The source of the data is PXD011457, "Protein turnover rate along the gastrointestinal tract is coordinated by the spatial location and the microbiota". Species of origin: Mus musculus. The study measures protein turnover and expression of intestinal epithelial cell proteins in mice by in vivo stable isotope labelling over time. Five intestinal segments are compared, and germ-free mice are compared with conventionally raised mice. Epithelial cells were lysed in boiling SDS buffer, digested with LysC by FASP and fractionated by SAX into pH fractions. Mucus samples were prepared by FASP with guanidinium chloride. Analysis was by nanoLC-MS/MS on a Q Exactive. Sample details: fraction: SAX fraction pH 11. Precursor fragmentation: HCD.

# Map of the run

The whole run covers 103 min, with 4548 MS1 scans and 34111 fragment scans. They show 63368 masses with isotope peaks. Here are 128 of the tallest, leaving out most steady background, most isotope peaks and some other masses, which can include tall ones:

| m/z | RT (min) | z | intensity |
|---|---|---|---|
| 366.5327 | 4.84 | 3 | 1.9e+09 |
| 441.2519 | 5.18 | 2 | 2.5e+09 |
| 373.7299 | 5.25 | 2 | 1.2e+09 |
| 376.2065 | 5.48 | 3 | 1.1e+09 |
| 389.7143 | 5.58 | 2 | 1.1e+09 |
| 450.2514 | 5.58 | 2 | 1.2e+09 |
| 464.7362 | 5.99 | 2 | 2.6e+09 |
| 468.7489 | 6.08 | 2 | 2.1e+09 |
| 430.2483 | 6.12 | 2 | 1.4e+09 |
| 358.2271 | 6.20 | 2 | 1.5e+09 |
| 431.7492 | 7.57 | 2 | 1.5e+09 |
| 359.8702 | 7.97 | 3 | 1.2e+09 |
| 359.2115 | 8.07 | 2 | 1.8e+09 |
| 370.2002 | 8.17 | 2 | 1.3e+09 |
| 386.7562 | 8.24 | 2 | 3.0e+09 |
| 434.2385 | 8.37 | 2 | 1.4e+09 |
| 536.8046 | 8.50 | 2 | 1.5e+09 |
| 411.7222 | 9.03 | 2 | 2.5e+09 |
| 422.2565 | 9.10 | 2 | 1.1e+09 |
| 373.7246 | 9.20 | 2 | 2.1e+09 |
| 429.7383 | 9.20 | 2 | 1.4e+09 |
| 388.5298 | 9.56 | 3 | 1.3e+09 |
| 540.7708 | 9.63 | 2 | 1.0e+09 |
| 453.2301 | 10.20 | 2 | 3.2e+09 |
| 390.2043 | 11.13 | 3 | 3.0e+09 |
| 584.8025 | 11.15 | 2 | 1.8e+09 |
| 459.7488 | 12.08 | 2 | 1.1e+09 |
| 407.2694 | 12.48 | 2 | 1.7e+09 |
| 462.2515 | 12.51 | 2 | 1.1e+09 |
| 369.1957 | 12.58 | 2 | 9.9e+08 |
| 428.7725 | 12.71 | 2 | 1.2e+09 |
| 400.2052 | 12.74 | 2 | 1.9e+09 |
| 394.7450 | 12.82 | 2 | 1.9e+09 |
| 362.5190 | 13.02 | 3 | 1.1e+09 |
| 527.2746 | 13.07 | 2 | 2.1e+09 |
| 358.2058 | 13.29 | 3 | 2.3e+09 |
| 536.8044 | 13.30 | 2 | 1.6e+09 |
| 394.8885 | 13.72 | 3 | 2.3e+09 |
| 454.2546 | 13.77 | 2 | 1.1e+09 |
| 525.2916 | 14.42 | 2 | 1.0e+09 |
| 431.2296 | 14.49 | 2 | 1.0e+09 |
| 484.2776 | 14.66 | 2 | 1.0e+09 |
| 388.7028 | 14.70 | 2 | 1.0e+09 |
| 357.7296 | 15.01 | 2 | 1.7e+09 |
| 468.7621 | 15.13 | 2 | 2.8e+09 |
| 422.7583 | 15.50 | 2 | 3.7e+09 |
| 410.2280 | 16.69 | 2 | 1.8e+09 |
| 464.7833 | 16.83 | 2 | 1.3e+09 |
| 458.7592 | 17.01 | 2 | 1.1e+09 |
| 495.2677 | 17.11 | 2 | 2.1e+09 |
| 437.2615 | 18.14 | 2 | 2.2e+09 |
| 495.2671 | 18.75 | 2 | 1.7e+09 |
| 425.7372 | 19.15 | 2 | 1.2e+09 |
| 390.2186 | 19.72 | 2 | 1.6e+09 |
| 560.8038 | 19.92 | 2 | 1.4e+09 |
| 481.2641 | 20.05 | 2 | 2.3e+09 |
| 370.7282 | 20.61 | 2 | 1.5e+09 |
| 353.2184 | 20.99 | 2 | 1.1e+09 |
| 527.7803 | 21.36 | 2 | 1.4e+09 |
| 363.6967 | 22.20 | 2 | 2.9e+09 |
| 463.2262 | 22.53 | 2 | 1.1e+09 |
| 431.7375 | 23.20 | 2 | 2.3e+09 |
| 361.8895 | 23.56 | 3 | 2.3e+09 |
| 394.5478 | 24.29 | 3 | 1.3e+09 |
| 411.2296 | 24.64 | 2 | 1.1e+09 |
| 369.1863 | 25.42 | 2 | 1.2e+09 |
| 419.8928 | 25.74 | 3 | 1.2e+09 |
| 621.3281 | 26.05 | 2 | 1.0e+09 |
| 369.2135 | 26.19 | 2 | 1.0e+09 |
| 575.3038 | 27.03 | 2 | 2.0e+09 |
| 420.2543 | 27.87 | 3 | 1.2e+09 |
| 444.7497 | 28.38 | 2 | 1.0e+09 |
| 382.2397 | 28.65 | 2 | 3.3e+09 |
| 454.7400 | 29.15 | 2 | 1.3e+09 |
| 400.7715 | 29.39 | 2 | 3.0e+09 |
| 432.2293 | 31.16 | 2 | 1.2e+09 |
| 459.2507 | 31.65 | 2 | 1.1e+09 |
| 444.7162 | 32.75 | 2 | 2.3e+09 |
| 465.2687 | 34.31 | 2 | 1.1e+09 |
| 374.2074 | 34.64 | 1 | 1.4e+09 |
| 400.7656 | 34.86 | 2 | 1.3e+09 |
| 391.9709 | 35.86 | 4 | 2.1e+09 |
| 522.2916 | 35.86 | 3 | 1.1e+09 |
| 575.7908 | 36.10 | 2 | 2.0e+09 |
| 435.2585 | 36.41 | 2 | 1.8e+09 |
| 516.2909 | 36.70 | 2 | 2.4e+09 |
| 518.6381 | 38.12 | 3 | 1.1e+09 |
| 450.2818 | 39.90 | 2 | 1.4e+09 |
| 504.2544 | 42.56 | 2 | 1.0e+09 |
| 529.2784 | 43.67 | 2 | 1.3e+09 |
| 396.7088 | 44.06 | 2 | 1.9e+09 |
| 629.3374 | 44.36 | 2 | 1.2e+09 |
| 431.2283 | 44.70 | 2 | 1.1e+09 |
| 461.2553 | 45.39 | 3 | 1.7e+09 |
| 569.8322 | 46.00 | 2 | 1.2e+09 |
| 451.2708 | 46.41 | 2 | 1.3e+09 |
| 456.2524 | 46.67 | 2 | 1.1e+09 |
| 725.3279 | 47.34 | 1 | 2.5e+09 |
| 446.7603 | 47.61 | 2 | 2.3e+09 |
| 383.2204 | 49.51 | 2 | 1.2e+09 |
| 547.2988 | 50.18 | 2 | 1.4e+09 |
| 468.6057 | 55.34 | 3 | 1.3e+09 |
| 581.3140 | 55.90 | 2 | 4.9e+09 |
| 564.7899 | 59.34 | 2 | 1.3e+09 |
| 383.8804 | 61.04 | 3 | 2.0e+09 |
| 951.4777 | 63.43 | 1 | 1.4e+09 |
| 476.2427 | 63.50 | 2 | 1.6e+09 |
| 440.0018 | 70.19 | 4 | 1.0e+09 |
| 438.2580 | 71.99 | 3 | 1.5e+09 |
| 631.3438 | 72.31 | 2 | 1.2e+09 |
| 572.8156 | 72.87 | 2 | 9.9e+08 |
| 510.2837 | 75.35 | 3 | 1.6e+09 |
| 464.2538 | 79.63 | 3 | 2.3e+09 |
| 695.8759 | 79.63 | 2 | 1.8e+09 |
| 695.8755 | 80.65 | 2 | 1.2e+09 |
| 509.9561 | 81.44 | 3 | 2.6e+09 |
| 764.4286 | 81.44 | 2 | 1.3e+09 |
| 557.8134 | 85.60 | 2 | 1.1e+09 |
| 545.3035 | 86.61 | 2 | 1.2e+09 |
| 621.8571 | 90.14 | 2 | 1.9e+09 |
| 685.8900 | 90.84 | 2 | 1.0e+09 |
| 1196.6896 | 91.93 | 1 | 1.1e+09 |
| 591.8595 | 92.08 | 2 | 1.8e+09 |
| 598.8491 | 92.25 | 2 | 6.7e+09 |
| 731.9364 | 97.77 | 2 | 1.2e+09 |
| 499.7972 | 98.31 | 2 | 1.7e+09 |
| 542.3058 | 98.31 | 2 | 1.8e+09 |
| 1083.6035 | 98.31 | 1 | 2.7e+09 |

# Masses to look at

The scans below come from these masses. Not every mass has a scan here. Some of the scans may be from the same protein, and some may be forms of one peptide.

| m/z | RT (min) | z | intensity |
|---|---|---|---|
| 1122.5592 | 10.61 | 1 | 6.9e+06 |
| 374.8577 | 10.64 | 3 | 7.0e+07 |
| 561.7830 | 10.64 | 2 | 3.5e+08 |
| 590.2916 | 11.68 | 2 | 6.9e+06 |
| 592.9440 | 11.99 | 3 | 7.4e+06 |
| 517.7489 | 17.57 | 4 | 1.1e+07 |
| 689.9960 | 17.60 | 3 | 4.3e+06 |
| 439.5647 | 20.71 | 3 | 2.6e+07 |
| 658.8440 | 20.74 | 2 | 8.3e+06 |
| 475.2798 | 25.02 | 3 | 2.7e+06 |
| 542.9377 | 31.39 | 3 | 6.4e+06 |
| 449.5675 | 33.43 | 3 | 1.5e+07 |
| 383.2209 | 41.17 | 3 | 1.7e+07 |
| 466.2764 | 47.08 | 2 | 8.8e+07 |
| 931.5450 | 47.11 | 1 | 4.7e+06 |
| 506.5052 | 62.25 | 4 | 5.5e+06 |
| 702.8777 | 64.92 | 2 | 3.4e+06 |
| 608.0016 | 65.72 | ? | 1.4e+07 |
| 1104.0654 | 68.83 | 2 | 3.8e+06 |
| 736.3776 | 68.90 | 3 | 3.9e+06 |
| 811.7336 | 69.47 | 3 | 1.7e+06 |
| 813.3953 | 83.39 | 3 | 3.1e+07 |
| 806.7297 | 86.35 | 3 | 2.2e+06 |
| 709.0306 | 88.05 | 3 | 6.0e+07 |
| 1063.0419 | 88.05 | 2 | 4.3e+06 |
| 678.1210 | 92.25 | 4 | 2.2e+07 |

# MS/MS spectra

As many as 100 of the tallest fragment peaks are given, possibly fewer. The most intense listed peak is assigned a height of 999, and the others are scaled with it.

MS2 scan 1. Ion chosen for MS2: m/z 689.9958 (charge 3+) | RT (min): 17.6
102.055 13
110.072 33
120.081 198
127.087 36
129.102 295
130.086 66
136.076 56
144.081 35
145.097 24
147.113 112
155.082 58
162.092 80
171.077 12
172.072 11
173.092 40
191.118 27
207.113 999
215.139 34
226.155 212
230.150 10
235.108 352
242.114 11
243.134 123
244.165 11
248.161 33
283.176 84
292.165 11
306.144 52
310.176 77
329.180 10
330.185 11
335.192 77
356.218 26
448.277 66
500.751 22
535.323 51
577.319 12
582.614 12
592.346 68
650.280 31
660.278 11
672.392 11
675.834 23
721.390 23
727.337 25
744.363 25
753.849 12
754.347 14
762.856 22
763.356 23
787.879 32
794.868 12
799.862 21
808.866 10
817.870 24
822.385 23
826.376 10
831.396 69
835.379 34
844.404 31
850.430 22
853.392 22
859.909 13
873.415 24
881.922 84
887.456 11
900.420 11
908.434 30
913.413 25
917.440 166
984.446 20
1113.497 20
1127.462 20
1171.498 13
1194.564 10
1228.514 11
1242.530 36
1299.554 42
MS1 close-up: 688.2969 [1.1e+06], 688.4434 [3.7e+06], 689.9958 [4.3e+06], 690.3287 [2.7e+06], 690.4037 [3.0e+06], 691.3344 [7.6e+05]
Candidate sequences:
* SFATSSHRNTEEEGPKYK | 99%
From: Bcl-2-associated transcription factor 1 (Bclaf1, Q8K019)
Labelled peaks: 102.055 immonium E | 110.072 immonium H | 120.081 immonium F | 127.087 int(GP-CO) | 129.102 y1-H2O | 130.086 y1-NH3 | 136.076 immonium Y | 145.097 int(AT-CO) | 147.113 y1 | 155.082 int(GP) | 173.092 int(AT) | 207.113 a2 | 226.155 int(PK) | 235.108 b2 | 283.176 int(GPK) | 292.165 y2-H2O | 306.144 b3 | 310.176 y2 | 535.323 y4 | 592.346 y5 | 675.834 y11++ | 721.390 y6 | 744.363 y12++ | 787.879 y13++ | 822.385 y14-H2O++ | 831.396 y14++ | 850.430 y7 | 873.415 y15-NH3++ | 881.922 y15++ | 908.434 y16-H2O++ | 917.440 y16++ | 1194.564 y10

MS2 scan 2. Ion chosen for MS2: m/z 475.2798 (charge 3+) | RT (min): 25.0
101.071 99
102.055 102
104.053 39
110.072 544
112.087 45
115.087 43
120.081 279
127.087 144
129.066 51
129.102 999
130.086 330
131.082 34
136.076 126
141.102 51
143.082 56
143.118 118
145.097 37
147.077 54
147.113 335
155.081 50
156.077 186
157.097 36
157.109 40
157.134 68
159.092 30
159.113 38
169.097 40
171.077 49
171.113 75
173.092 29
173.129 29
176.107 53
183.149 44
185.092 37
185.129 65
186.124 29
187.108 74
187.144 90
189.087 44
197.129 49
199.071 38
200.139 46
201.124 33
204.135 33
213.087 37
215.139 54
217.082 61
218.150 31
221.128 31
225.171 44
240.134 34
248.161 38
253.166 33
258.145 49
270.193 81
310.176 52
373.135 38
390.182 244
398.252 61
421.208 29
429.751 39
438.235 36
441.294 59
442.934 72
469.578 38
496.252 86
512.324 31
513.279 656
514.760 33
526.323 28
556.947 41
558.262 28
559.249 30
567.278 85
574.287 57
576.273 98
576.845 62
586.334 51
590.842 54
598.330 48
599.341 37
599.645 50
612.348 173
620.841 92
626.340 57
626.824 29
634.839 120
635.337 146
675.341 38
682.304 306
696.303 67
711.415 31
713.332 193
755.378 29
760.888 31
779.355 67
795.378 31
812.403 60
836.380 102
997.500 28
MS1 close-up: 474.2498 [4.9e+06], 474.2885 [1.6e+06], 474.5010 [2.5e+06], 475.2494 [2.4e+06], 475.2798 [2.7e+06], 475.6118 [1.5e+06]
Candidate sequences: no reliable match

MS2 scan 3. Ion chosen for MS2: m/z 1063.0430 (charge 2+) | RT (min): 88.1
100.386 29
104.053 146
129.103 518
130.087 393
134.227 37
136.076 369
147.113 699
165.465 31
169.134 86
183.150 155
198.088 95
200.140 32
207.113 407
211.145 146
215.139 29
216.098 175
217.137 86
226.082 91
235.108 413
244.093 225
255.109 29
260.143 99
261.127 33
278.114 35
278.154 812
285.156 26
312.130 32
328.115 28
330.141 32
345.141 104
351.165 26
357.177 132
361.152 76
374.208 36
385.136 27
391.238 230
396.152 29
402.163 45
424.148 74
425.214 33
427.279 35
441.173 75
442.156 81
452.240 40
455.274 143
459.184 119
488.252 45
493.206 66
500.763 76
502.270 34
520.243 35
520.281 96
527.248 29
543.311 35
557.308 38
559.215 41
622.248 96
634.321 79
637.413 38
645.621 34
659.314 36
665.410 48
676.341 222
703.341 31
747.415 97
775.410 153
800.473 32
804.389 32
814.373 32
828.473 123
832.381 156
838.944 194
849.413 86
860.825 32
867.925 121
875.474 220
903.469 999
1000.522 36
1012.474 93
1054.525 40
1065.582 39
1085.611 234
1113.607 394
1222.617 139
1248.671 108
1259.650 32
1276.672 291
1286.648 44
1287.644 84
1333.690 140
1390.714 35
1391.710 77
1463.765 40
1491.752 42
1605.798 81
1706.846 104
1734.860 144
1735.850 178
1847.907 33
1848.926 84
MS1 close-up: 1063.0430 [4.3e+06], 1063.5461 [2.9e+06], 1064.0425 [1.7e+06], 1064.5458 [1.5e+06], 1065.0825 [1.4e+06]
Candidate sequences:
* AYVDARVQPIYGGTNEIMK | 99%
From: Long-chain specific acyl-CoA dehydrogenase, mitochondrial (Acadl, P51174)
Labelled peaks: 104.053 immonium M | 129.103 y1-H2O | 130.087 y1-NH3 | 136.076 immonium Y | 147.113 y1 | 183.150 int(PI-CO) | 198.088 int(TN-H2O) | 207.113 a2 | 211.145 int(PI) | 216.098 int(TN) | 226.082 int(NE-H2O) | 235.108 b2 | 244.093 int(NE) | 260.143 y2-H2O | 261.127 y2-NH3 | 278.114 int(YGG) | 278.154 y2 | 330.141 int(GGTN) | 345.141 int(TNE) | 357.177 int(NEI) | 374.208 y3-NH3 | 391.238 y3 | 402.163 int(GTNE) | 455.274 int(ARVQ) | 488.252 int(PIYGG) | 500.763 b9++ | 502.270 y4-H2O | 520.243 b5 | 520.281 y4 | 557.308 b10++ | 634.321 y5 | 659.314 b6-NH3 | 676.341 b6 | 747.415 a7 | 775.410 b7 | 832.381 y8-NH3 | 838.944 y15++ | 849.413 y8 | 867.925 b16++ | 875.474 a8 | 903.469 b8 | 1000.522 b9 | 1012.474 y9 | 1054.525 parent-NH3++ | 1085.611 a10 | 1113.607 b10 | 1222.617 y11 | 1248.671 a11 | 1259.650 b11-NH3 | 1276.672 b11 | 1333.690 b12 | 1390.714 b13 | 1463.765 a14 | 1491.752 b14 | 1605.798 b15 | 1706.846 a16 | 1734.860 b16 | 1735.850 b16 isotope

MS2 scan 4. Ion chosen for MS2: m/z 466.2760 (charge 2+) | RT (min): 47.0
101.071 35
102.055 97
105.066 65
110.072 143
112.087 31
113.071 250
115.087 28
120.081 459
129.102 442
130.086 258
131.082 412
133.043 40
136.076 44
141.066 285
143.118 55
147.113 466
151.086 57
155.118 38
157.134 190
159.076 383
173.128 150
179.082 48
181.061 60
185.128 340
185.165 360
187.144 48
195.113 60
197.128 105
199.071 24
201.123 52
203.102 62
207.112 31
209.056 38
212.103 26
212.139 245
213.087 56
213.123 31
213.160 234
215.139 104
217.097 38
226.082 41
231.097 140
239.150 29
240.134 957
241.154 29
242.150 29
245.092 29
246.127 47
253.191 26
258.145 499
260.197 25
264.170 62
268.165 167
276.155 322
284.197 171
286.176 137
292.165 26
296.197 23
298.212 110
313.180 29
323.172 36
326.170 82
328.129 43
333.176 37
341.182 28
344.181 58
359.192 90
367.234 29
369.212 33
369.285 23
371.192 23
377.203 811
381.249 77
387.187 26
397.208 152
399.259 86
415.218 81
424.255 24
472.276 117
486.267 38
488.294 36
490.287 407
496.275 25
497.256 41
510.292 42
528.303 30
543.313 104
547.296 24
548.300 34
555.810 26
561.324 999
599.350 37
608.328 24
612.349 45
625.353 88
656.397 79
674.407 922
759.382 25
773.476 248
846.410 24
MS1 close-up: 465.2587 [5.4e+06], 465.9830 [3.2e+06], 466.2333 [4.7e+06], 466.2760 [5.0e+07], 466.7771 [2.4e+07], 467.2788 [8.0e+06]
Candidate sequences:
* GTVLALTEK | 99%
From: Thioredoxin domain-containing protein 5 (Txndc5, Q91W90)
Labelled peaks: 102.055 immonium E | 129.102 y1-H2O | 130.086 y1-NH3 | 131.082 a2 | 141.066 b2-H2O | 147.113 y1 | 157.134 int(LA-CO) | 159.076 b2 | 173.128 int(TV-CO) | 185.128 int(LA) | 185.165 int(VL-CO) | 187.144 int(LT-CO) | 197.128 int(LT-H2O) | 201.123 int(TV) | 203.102 int(TE-CO) | 213.087 int(TE-H2O) | 213.160 int(VL) | 215.139 int(LT) | 231.097 int(TE) | 240.134 b3-H2O | 258.145 b3 | 268.165 int(ALT-H2O) | 276.155 y2 | 284.197 int(VLA) | 286.176 int(ALT) | 298.212 int(LAL) | 326.170 int(LTE-H2O) | 344.181 int(LTE) | 359.192 y3-H2O | 377.203 y3 | 399.259 int(LALT) | 415.218 int(ALTE) | 424.255 b5-H2O | 472.276 y4-H2O | 490.287 y4 | 543.313 y5-H2O | 561.324 y5 | 656.397 b7 | 674.407 y6 | 773.476 y7

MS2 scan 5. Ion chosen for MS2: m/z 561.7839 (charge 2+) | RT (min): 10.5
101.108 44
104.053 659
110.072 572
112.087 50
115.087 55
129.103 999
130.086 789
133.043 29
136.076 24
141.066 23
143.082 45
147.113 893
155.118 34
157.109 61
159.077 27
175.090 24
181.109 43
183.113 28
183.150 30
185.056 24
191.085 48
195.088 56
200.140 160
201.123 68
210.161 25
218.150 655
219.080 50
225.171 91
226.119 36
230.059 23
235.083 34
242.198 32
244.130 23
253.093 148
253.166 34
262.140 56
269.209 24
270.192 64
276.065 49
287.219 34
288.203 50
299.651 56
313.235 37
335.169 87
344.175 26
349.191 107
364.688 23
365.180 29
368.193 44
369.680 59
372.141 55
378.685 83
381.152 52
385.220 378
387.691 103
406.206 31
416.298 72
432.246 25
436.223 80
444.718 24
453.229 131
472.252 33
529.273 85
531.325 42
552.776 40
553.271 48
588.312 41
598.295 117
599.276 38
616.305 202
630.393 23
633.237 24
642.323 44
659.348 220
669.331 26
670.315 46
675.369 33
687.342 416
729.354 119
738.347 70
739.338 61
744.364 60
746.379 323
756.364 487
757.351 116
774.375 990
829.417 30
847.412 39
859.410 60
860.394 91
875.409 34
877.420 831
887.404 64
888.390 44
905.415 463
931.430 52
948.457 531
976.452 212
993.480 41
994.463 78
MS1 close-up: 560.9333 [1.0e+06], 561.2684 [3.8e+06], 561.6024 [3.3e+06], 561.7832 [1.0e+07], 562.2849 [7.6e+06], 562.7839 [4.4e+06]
Candidate sequences:
* RLDSGSASMAK | 99%
From: Long-chain specific acyl-CoA dehydrogenase, mitochondrial (Acadl, P51174)
Labelled peaks: 101.108 immonium K | 104.053 immonium M | 112.087 immonium R-NH3 | 129.103 y1-H2O | 130.086 y1-NH3 | 141.066 int(SA-H2O) | 147.113 y1 | 159.077 int(SA) | 191.085 int(SM-CO) | 200.140 y2-H2O | 201.123 y2-NH3 | 218.150 y2 | 219.080 int(SM) | 242.198 a2 | 253.166 b2-NH3 | 270.192 b2 | 299.651 b6-H2O++ | 335.169 b7-H2O++ | 344.175 b7++ | 349.191 y3 | 368.193 b3-NH3 | 369.680 y8++ | 378.685 b8-H2O++ | 385.220 b3 | 387.691 b8++ | 436.223 y4 | 472.252 b4 | 529.273 b5 | 552.776 parent-H2O++ | 553.271 parent-NH3++ | 588.312 a6 | 598.295 b6-H2O | 599.276 b6-NH3 | 616.305 b6 | 659.348 a7 | 669.331 b7-H2O | 670.315 b7-NH3 | 687.342 b7 | 738.347 y8 | 746.379 a8 | 756.364 b8-H2O | 757.351 b8-NH3 | 774.375 b8 | 877.420 a9 | 887.404 b9-H2O | 888.390 b9-NH3 | 905.415 b9 | 948.457 a10 | 976.452 b10

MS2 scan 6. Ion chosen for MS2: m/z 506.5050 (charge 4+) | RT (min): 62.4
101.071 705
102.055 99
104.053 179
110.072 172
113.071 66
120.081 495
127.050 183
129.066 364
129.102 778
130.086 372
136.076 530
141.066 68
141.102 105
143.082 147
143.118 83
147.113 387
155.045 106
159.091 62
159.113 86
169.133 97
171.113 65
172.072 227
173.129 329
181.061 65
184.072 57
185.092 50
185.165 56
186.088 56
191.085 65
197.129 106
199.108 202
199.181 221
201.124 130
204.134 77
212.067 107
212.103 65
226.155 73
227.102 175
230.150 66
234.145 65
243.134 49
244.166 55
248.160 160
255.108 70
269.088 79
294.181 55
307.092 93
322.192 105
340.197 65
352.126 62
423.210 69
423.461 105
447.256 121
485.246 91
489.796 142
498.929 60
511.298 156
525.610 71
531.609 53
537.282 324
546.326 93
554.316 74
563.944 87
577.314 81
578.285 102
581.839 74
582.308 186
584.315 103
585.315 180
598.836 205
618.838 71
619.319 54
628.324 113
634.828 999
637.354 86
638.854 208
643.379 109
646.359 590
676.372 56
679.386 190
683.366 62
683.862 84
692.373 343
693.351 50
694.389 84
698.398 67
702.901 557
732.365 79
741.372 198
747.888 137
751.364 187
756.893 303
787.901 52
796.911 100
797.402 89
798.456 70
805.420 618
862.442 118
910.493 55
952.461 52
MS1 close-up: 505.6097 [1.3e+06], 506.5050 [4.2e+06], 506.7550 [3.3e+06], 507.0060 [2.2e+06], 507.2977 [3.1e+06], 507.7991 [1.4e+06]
Candidate sequences:
* GAGNNPEFEETRRVFATK | 99%
From: LIM domain-containing protein 1 (Limd1, Q9QXD8)
Labelled peaks: 101.071 a2 | 102.055 immonium E | 120.081 immonium F | 129.066 b2 | 129.102 y1-H2O | 130.086 y1-NH3 | 147.113 y1 | 186.088 b3 | 230.150 y2-H2O | 248.160 y2 | 489.796 y8++ | 537.282 y13+++ | 554.316 y9++ | 618.838 y10++ | 683.366 y11-H2O++ | 683.862 y11-NH3++ | 692.373 y11++ | 747.888 y12-H2O++ | 756.893 y12++ | 796.911 y13-NH3++ | 805.420 y13++ | 862.442 y14++

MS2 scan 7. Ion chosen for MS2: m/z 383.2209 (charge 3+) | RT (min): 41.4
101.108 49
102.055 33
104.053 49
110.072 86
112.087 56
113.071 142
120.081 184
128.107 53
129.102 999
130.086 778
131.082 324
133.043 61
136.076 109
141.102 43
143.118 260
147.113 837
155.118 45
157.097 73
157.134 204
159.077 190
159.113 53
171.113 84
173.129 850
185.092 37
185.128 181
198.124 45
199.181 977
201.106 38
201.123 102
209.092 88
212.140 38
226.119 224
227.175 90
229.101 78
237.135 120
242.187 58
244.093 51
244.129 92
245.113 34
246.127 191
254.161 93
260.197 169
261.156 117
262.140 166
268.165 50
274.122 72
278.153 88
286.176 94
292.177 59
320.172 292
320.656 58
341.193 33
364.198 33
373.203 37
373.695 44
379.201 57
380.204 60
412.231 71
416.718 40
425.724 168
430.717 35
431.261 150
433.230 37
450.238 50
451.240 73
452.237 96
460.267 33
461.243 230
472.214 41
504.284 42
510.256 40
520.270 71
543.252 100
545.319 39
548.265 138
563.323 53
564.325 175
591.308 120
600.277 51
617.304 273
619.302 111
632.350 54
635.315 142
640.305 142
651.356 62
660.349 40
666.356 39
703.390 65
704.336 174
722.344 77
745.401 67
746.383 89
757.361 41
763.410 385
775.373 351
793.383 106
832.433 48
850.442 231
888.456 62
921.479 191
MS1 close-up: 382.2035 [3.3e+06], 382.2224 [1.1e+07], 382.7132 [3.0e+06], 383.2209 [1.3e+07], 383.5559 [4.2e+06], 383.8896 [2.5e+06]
Candidate sequences:
* LIASPRFTDK | 99%
From: AP-1 complex subunit gamma-like 2 (Ap1g2, O88512)
Labelled peaks: 101.108 immonium K | 112.087 immonium R-NH3 | 120.081 immonium F | 129.102 y1-H2O | 130.086 y1-NH3 | 147.113 y1 | 199.181 a2 | 227.175 b2 | 244.129 y2-H2O | 245.113 y2-NH3 | 262.140 y2 | 341.193 int(SPR) | 373.203 y6-H2O++ | 373.695 y6-NH3++ | 412.231 int(ASPR) | 416.718 y7-H2O++ | 425.724 y7++ | 452.237 y8-H2O++ | 461.243 y8++ | 510.256 y4 | 617.304 int(PRFTD) | 666.356 y5 | 745.401 y6-H2O | 746.383 y6-NH3 | 763.410 y6 | 832.433 y7-H2O | 850.442 y7 | 921.479 y8

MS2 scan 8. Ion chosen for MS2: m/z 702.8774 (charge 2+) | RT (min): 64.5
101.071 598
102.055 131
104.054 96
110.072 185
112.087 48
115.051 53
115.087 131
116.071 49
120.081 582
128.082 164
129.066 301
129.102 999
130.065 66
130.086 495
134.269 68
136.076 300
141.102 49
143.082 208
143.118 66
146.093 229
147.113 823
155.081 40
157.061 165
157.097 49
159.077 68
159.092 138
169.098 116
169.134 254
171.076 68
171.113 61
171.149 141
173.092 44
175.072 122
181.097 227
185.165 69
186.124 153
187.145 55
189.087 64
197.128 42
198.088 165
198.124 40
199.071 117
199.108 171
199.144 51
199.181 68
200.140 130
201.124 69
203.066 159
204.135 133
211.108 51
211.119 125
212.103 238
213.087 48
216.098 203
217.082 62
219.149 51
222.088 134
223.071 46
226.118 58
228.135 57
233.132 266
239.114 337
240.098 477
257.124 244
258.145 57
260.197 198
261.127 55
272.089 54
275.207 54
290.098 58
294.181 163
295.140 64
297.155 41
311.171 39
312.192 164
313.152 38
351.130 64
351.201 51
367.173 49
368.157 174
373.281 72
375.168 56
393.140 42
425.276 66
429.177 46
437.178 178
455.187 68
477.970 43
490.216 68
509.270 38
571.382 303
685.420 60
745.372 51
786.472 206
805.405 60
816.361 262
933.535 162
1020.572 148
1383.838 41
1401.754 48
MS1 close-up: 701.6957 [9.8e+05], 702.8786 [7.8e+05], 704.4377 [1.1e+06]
Candidate sequences:
* QQQSFTNPTLIK | 99%
From: Peroxisomal membrane protein PEX13 (Pex13, Q9D0K1)
Labelled peaks: 101.071 a1 | 120.081 immonium F | 129.102 y1-H2O | 130.086 y1-NH3 | 147.113 y1 | 239.114 b2-H2O | 240.098 b2-NH3 | 257.124 b2 | 260.197 y2 | 294.181 int(PTL-H2O) | 295.140 int(TNP-H2O) | 312.192 int(PTL) | 313.152 int(TNP) | 367.173 b3-H2O | 368.157 b3-NH3 | 373.281 y3 | 425.276 int(PTLI) | 455.187 b4-NH3 | 571.382 y5 | 685.420 y6 | 786.472 y7 | 816.361 b7-H2O | 933.535 y8 | 1020.572 y9

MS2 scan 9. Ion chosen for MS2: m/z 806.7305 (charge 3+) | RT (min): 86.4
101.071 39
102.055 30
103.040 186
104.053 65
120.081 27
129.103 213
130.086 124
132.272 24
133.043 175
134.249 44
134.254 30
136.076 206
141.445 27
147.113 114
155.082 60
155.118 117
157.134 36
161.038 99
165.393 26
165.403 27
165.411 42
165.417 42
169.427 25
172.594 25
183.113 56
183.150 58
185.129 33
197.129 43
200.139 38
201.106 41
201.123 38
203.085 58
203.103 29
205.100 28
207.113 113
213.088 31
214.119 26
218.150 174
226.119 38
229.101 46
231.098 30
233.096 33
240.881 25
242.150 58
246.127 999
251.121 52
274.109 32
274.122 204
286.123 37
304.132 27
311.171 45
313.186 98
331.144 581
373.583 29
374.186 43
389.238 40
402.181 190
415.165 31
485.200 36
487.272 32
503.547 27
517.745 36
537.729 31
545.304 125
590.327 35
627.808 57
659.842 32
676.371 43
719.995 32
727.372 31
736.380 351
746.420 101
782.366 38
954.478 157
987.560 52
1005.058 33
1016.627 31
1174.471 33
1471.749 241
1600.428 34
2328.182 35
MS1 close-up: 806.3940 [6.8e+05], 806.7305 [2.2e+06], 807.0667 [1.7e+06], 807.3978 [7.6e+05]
Candidate sequences:
* C[+57.0215]IGAIAMTEPGAGSDLQGVRTN[+0.9840]AK | 90%
From: Long-chain specific acyl-CoA dehydrogenase, mitochondrial (Acadl, P51174)
Labelled peaks: 101.071 immonium Q | 102.055 immonium E | 104.053 immonium M | 129.103 y1-H2O | 130.086 y1-NH3 | 133.043 a1 | 147.113 y1 | 155.082 int(PG) | 157.134 int(AI-CO) | 185.129 int(AI) | 200.139 y2-H2O | 201.123 y2-NH3 | 203.085 int(AM) | 203.103 int(TE-CO) | 205.100 int(MT-CO) | 213.088 int(TE-H2O) | 218.150 y2 | 226.119 int(PGA) | 231.098 int(TE) | 233.096 int(MT) | 242.150 int(LQ) | 246.127 a2 | 274.122 b2 | 286.123 int(AMT-H2O) | 304.132 int(AMT) | 313.186 int(GAIA) | 331.144 b3 | 374.186 a4 | 402.181 b4 | 485.200 int(PGAGSD) | 590.327 y5 | 727.372 y15-H2O++ | 736.380 y15++ | 746.420 y7 | 987.560 y9 | 1471.749 y15

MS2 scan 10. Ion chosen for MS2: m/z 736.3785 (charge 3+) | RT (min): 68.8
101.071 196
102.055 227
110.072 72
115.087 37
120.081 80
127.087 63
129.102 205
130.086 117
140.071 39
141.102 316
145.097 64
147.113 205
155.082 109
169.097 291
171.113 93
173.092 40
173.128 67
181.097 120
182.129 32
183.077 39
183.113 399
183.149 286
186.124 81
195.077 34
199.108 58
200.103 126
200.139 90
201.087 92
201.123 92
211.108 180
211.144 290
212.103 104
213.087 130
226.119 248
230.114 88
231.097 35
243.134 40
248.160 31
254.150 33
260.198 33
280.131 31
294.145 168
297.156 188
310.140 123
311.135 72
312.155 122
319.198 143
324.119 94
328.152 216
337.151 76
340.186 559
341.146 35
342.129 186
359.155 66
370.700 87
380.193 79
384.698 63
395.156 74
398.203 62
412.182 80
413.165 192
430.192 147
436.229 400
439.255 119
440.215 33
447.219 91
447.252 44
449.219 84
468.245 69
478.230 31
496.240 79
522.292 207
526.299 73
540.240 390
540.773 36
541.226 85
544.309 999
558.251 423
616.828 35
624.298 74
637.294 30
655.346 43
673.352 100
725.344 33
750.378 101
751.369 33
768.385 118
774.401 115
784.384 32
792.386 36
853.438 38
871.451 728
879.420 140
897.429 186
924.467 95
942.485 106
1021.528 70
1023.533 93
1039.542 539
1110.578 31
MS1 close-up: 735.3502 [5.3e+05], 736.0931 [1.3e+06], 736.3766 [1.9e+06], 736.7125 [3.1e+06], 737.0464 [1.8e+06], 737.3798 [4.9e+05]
Candidate sequences:
* QTEAQPLEVTAPAPTEPQATK | 99%
From: AP-1 complex subunit gamma-like 2 (Ap1g2, O88512)
Labelled peaks: 101.071 a1 | 102.055 immonium E | 129.102 y1-H2O | 130.086 y1-NH3 | 141.102 int(AP-CO) | 145.097 int(TA-CO) | 147.113 y1 | 155.082 int(TA-H2O) | 169.097 int(AP) | 171.113 int(PT-CO) | 173.092 int(TA) | 173.128 int(VT-CO) | 181.097 int(PT-H2O) | 183.077 int(EA-H2O) | 183.113 int(VT-H2O) | 183.149 int(PL-CO) | 199.108 int(PT) | 200.103 int(AQ) | 201.087 int(EA) | 201.123 int(VT) | 211.144 int(PL) | 212.103 b2-H2O | 213.087 b2-NH3 | 226.119 int(QP) | 230.114 b2 | 231.097 int(TE) | 243.134 int(LE) | 248.160 y2 | 297.156 int(AQP) | 310.140 int(PTE-H2O) | 319.198 y3 | 328.152 int(PTE) | 340.186 int(PLE) | 341.146 b3-H2O | 342.129 b3-NH3 | 359.155 b3 | 398.203 int(PQAT) | 412.182 b4-H2O | 413.165 b4-NH3 | 430.192 b4 | 436.229 y8++ | 439.255 int(PLEV) | 447.252 y4 | 468.245 int(QPLE) | 496.240 int(PAPTE) | 526.299 y5-H2O | 540.240 b5-H2O | 541.226 b5-NH3 | 544.309 y5 | 558.251 b5 | 624.298 int(PTEPQA) | 637.294 b6-H2O | 655.346 y6-H2O | 673.352 y6 | 750.378 b7-H2O | 751.369 b7-NH3 | 768.385 b7 | 774.401 y7 | 853.438 y8-H2O | 871.451 y8 | 879.420 b8-H2O | 897.429 b8 | 942.485 y9 | 1021.528 y10-H2O | 1039.542 y10 | 1110.578 y11

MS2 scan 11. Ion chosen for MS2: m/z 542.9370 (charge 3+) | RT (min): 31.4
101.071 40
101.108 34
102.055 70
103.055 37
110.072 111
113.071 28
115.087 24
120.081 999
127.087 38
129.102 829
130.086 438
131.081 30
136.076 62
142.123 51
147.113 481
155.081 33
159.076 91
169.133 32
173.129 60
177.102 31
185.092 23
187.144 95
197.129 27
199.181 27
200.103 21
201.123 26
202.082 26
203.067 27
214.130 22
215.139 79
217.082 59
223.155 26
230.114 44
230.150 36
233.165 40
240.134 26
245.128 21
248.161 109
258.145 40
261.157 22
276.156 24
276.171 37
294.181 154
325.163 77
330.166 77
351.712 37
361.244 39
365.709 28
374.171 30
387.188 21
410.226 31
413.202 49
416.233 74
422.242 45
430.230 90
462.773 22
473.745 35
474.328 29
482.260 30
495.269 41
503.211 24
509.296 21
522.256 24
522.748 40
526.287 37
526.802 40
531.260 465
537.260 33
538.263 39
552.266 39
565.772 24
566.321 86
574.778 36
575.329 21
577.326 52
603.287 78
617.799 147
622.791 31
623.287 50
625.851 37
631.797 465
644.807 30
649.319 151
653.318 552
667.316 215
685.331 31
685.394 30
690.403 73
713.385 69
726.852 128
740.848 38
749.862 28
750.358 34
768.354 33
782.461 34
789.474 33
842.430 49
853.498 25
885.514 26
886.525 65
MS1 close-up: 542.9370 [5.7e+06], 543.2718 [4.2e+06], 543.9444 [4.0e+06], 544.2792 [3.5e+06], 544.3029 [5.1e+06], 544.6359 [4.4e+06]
Candidate sequences:
* RRNVGFESDSGGAFK | 99%
From: Nuclear pore complex protein Nup50 (Nup50, Q9JIH2)
Labelled peaks: 101.108 immonium K | 102.055 immonium E | 120.081 immonium F | 129.102 y1-H2O | 130.086 y1-NH3 | 147.113 y1 | 202.082 int(SGG) | 203.067 int(SD) | 214.130 b3++ | 217.082 int(ES) | 240.134 y5++ | 276.171 y2-H2O | 294.181 y2 | 365.709 b6++ | 410.226 b3-NH3 | 422.242 y4 | 430.230 b7++ | 473.745 b8++ | 509.296 b4-NH3 | 522.256 b9-H2O++ | 522.748 b9-NH3++ | 531.260 b9++ | 537.260 parent-NH3+++ | 565.772 b10-H2O++ | 566.321 b5-NH3 | 574.778 b10++ | 603.287 b11++ | 622.791 b12-H2O++ | 623.287 b12-NH3++ | 631.797 b12++ | 667.316 b13++ | 713.385 b6-NH3 | 726.852 y14-H2O++ | 740.848 b14++ | 768.354 y8 | 842.430 b7-NH3

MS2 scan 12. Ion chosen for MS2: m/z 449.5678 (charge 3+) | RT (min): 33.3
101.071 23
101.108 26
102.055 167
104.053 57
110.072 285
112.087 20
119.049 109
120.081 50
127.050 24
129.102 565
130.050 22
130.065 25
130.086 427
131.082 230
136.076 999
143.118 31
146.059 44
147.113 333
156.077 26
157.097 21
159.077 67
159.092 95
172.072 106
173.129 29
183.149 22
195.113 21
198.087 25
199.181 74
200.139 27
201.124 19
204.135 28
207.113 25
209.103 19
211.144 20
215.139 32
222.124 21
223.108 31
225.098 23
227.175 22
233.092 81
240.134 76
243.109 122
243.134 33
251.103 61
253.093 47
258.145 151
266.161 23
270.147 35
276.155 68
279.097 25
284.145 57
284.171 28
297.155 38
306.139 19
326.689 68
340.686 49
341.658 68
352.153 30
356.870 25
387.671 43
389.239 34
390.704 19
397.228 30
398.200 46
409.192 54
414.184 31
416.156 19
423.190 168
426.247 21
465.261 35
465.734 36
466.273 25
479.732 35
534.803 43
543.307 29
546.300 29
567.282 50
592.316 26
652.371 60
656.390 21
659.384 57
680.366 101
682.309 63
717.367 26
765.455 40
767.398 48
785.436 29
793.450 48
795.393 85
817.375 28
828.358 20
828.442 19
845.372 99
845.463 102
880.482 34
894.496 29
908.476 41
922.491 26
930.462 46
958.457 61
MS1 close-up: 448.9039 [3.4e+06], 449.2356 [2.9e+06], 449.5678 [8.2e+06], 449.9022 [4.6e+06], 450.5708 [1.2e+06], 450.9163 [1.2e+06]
Candidate sequences:
* YDHMRAAILEK | 99%
From: AP-1 complex subunit gamma-like 2 (Ap1g2, O88512)
Labelled peaks: 101.108 immonium K | 102.055 immonium E | 104.053 immonium M | 110.072 immonium H | 112.087 immonium R-NH3 | 129.102 y1-H2O | 130.086 y1-NH3 | 136.076 immonium Y | 147.113 y1 | 199.181 int(IL-CO) | 215.139 int(LE-CO) | 225.098 int(DH-CO) | 227.175 int(IL) | 243.134 int(LE) | 251.103 a2 | 253.093 int(DH) | 258.145 y2-H2O | 276.155 y2 | 279.097 b2 | 352.153 b5++ | 356.870 y9+++ | 387.671 b6++ | 389.239 y3 | 414.184 b7-H2O++ | 416.156 b3 | 423.190 b7++ | 466.273 y8++ | 479.732 b8++ | 534.803 y9++ | 592.316 y10++ | 817.375 a7 | 845.372 b7 | 930.462 a8 | 958.457 b8

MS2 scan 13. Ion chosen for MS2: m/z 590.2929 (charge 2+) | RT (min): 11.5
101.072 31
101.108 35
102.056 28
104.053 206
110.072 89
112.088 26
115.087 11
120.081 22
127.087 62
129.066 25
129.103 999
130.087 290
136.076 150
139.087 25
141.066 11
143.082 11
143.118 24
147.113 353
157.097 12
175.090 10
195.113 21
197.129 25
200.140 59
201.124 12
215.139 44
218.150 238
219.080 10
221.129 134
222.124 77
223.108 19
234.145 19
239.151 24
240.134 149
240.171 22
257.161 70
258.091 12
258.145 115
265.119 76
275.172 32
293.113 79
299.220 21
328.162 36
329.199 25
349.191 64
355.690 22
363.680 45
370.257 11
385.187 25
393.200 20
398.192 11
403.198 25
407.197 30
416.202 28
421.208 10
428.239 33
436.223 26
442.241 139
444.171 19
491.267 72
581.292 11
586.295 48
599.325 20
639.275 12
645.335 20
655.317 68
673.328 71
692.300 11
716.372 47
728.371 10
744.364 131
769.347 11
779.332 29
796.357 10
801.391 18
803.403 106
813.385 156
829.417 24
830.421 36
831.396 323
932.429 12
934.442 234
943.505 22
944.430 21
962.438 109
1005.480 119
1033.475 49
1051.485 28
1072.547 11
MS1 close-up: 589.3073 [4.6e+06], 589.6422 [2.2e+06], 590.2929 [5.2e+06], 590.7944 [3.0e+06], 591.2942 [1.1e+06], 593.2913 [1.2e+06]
Compared with scan 5, this peptide measures about 57.02 Da heavier. The peaks in common include that scan's y1, y2, y3 and y4. Moved by the same mass: scan 5's b3 to 442.241, b5 to 586.295, b6 to 673.328, b7 to 744.364, b8 to 831.396.
Candidate sequences:
* [+57.0215]-RLDSGSASMAK | 55%
* RLD[+57.0215]SGSASMAK | 5%
* something unlisted | 40%
Positional isomers that this scan does not fully resolve.
From: Long-chain specific acyl-CoA dehydrogenase, mitochondrial (Acadl, P51174), if the peptide is right
Labelled peaks (best match): 101.108 immonium K | 104.053 immonium M | 112.088 immonium R-NH3 | 129.103 y1-H2O | 130.087 y1-NH3 | 147.113 y1 | 200.140 y2-H2O | 201.124 y2-NH3 | 218.150 y2 | 219.080 int(SM) | 299.220 a2 | 328.162 b6-H2O++ | 349.191 y3 | 363.680 b7-H2O++ | 407.197 b8-H2O++ | 416.202 b8++ | 436.223 y4 | 442.241 b3 | 581.292 parent-H2O++ | 586.295 b5 | 645.335 a6 | 655.317 b6-H2O | 673.328 b6 | 716.372 a7 | 744.364 b7 | 803.403 a8 | 813.385 b8-H2O | 831.396 b8 | 934.442 a9 | 944.430 b9-H2O | 962.438 b9 | 1005.480 a10 | 1033.475 b10

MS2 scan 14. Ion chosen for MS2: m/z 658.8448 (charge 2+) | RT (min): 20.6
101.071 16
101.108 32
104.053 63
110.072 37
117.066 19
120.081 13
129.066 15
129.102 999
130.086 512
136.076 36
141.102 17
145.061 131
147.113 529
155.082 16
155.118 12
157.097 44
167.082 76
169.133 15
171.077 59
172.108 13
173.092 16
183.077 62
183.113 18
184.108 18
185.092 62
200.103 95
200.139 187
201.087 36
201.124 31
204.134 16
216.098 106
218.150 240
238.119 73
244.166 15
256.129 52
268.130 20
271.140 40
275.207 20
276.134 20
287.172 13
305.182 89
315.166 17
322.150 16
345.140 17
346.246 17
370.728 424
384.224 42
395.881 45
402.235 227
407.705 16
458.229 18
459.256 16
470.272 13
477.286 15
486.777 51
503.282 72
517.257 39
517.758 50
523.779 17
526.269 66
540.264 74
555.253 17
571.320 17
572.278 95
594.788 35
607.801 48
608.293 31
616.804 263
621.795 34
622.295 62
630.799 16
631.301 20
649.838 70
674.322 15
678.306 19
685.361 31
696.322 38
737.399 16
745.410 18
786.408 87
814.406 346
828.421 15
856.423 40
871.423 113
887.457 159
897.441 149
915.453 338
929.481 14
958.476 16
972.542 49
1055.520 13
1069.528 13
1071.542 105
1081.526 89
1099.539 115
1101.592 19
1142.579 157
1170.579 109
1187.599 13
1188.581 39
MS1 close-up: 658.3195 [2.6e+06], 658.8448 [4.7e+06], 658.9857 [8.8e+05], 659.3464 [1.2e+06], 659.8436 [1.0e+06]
Candidate sequences:
* SGAEARLETPSAK | 99%
From: Long-chain specific acyl-CoA dehydrogenase, mitochondrial (Acadl, P51174)
Labelled peaks: 101.071 int(GA-CO) | 101.108 immonium K | 117.066 a2 | 129.066 int(GA) | 129.102 y1-H2O | 130.086 y1-NH3 | 145.061 b2 | 147.113 y1 | 157.097 int(PS-CO) | 167.082 int(PS-H2O) | 173.092 int(AE-CO) | 183.077 int(AE-H2O) | 185.092 int(PS) | 200.139 y2-H2O | 201.087 int(AE) | 201.124 y2-NH3 | 216.098 b3 | 218.150 y2 | 238.119 int(PSA-H2O) | 256.129 int(PSA) | 287.172 y3-H2O | 305.182 y3 | 345.140 b4 | 384.224 y4-H2O | 402.235 y4 | 407.705 b8++ | 458.229 b9++ | 470.272 int(EARL) | 486.777 y9++ | 503.282 y5 | 555.253 b6-NH3 | 572.278 b6 | 649.838 parent-H2O++ | 685.361 b7 | 745.410 y7 | 786.408 a8 | 814.406 b8 | 887.457 a9 | 897.441 b9-H2O | 915.453 b9 | 972.542 y9 | 1071.542 a11 | 1081.526 b11-H2O | 1099.539 b11 | 1101.592 y10 | 1142.579 a12 | 1170.579 b12

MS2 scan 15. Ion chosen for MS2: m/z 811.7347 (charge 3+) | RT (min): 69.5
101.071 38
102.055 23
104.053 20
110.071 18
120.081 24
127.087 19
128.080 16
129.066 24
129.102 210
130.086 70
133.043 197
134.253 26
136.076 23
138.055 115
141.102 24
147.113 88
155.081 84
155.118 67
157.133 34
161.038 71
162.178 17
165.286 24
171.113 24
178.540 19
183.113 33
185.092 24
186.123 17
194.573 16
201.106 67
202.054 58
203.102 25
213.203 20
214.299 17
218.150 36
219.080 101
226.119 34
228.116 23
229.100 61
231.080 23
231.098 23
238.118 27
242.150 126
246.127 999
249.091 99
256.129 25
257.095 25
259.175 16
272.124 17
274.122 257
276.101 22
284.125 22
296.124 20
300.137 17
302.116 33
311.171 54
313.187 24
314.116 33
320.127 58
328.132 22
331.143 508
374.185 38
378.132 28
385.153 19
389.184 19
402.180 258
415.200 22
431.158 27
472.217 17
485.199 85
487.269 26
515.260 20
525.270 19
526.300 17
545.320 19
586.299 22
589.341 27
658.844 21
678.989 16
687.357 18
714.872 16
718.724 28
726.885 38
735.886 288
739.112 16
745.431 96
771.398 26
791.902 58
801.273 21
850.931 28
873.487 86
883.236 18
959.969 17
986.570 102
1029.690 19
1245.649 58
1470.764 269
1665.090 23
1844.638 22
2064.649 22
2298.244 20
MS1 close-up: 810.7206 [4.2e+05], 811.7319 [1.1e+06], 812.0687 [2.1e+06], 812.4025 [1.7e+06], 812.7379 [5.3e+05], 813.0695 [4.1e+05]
Compared with scan 9, this peptide measures about 15.01 Da heavier. The peaks in common include that scan's b2, b3, b4, y1 and y2.
Candidate sequences:
* C[+57.0215]IGAIAM[+15.9949]TEPGAGSDLQGVRTNAK | 99%
From: Long-chain specific acyl-CoA dehydrogenase, mitochondrial (Acadl, P51174)
Labelled peaks: 101.071 immonium Q | 102.055 immonium E | 104.053 immonium M | 127.087 int(PG-CO) | 129.066 int(GA) | 129.102 y1-H2O | 130.086 y1-NH3 | 133.043 a1 | 147.113 y1 | 155.081 int(PG) | 171.113 int(IG) | 203.102 int(TE-CO) | 218.150 y2 | 219.080 int(AM[+15.9949]) | 226.119 int(PGA) | 231.080 int(M[+15.9949]T-H2O) | 231.098 int(TE) | 242.150 int(LQ) | 246.127 a2 | 249.091 int(M[+15.9949]T) | 274.122 b2 | 284.125 int(EPG) | 302.116 int(AM[+15.9949]T-H2O) | 313.187 int(GAIA) | 320.127 int(AM[+15.9949]T) | 331.143 b3 | 374.185 a4 | 378.132 int(M[+15.9949]TE) | 402.180 b4 | 485.199 int(PGAGSD) | 487.269 a5 | 515.260 b5 | 586.299 b6 | 589.341 y5 | 658.844 y13++ | 687.357 y14++ | 726.885 y15-H2O++ | 735.886 y15++ | 745.431 y7 | 850.931 y17++ | 873.487 y8 | 959.969 y19++ | 986.570 y9 | 1245.649 y12 | 1470.764 y15

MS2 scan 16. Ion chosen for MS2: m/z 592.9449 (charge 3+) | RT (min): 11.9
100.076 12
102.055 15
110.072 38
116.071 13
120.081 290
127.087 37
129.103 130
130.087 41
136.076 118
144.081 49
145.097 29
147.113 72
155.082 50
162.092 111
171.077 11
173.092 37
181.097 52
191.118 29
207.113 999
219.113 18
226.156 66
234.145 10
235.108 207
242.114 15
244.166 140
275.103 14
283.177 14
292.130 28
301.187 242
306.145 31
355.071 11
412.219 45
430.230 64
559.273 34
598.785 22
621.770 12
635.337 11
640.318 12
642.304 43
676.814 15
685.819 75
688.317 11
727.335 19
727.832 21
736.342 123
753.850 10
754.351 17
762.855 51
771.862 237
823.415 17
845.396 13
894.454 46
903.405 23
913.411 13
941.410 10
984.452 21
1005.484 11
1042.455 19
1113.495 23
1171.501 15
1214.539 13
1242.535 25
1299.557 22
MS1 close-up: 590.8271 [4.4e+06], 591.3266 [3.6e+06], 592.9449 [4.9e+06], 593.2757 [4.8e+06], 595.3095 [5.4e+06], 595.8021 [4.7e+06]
Relative to scan 1, this peptide measures about 291.15 Da lighter. The peaks in common include scan 1's b2, b3 and y1. Moved by the same mass: scan 1's y4 to 244.166 (y2 here), y5 to 301.187 (y3 here), y6 to 430.230 (y4 here), y7 to 559.273 (y5 here), y10 to 903.405 (y8 here).
Candidate sequences:
* SFATSSHRNTEEEGPK | 99%
From: Bcl-2-associated transcription factor 1 (Bclaf1, Q8K019)
Labelled peaks: 102.055 immonium E | 110.072 immonium H | 120.081 immonium F | 127.087 int(GP-CO) | 129.103 y1-H2O | 130.087 y1-NH3 | 145.097 int(AT-CO) | 147.113 y1 | 155.082 int(GP) | 173.092 int(AT) | 191.118 int(FA-CO) | 207.113 a2 | 219.113 int(FA) | 226.156 y2-H2O | 235.108 b2 | 244.166 y2 | 283.177 y3-H2O | 301.187 y3 | 306.145 b3 | 412.219 y4-H2O | 430.230 y4 | 559.273 y5 | 598.785 y10++ | 642.304 y11++ | 676.814 y12-H2O++ | 685.819 y12++ | 688.317 y6 | 727.335 y13-H2O++ | 727.832 y13-NH3++ | 736.342 y13++ | 762.855 y14-H2O++ | 771.862 y14++ | 845.396 y15++ | 903.405 y8

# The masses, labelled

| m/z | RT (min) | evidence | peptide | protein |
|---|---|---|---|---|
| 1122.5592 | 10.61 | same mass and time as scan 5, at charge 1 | RLDSGSASMAK | Acadl |
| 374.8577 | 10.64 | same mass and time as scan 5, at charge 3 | RLDSGSASMAK | Acadl |
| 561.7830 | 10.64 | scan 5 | RLDSGSASMAK | Acadl |
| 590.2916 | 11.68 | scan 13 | [+57.0215]-RLDSGSASMAK (uncertain) | Acadl, if the peptide is right |
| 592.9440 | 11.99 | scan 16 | SFATSSHRNTEEEGPK | Bclaf1 |
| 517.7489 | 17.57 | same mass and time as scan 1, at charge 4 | SFATSSHRNTEEEGPKYK | Bclaf1 |
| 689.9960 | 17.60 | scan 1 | SFATSSHRNTEEEGPKYK | Bclaf1 |
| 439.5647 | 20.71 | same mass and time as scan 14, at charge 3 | SGAEARLETPSAK | Acadl |
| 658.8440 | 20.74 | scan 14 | SGAEARLETPSAK | Acadl |
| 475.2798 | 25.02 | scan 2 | not assigned | - |
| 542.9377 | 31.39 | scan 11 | RRNVGFESDSGGAFK | Nup50 |
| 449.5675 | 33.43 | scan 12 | YDHMRAAILEK | Ap1g2 |
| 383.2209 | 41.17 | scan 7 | LIASPRFTDK | Ap1g2 |
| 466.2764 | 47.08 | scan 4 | GTVLALTEK | Txndc5 |
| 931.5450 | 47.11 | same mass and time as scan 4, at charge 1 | GTVLALTEK | Txndc5 |
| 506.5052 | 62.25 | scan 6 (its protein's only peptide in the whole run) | GAGNNPEFEETRRVFATK | Limd1 (rests on one peptide) |
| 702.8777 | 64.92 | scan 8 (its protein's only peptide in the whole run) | QQQSFTNPTLIK | Pex13 (rests on one peptide) |
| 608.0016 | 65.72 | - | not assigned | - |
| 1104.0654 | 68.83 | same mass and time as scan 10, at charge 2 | QTEAQPLEVTAPAPTEPQATK | Ap1g2 |
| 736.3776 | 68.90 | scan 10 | QTEAQPLEVTAPAPTEPQATK | Ap1g2 |
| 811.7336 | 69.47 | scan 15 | C[+57.0215]IGAIAM[+15.9949]TEPGAGSDLQGVRTNAK | Acadl |
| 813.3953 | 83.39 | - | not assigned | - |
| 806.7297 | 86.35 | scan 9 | C[+57.0215]IGAIAMTEPGAGSDLQGVRTN[+0.9840]AK | Acadl |
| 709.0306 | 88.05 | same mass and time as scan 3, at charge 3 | AYVDARVQPIYGGTNEIMK | Acadl |
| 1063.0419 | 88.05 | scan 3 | AYVDARVQPIYGGTNEIMK | Acadl |
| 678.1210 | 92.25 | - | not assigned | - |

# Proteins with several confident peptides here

- Scans 1 and 16: 2 peptides of Bcl-2-associated transcription factor 1 (Bclaf1, Q8K019). These scans cover residues 420-437 of its 919 residues.
- Scans 3, 5, 9, 14 and 15: 4 peptides of Long-chain specific acyl-CoA dehydrogenase, mitochondrial (Acadl, P51174). These scans cover residues 30-42, 166-189, 359-369 and 401-419 of its 430 residues. Scan 13 may belong here too.
- Scans 7, 10 and 12: 3 peptides of AP-1 complex subunit gamma-like 2 (Ap1g2, O88512). These scans cover residues 74-83, 574-584 and 603-623 of its 791 residues.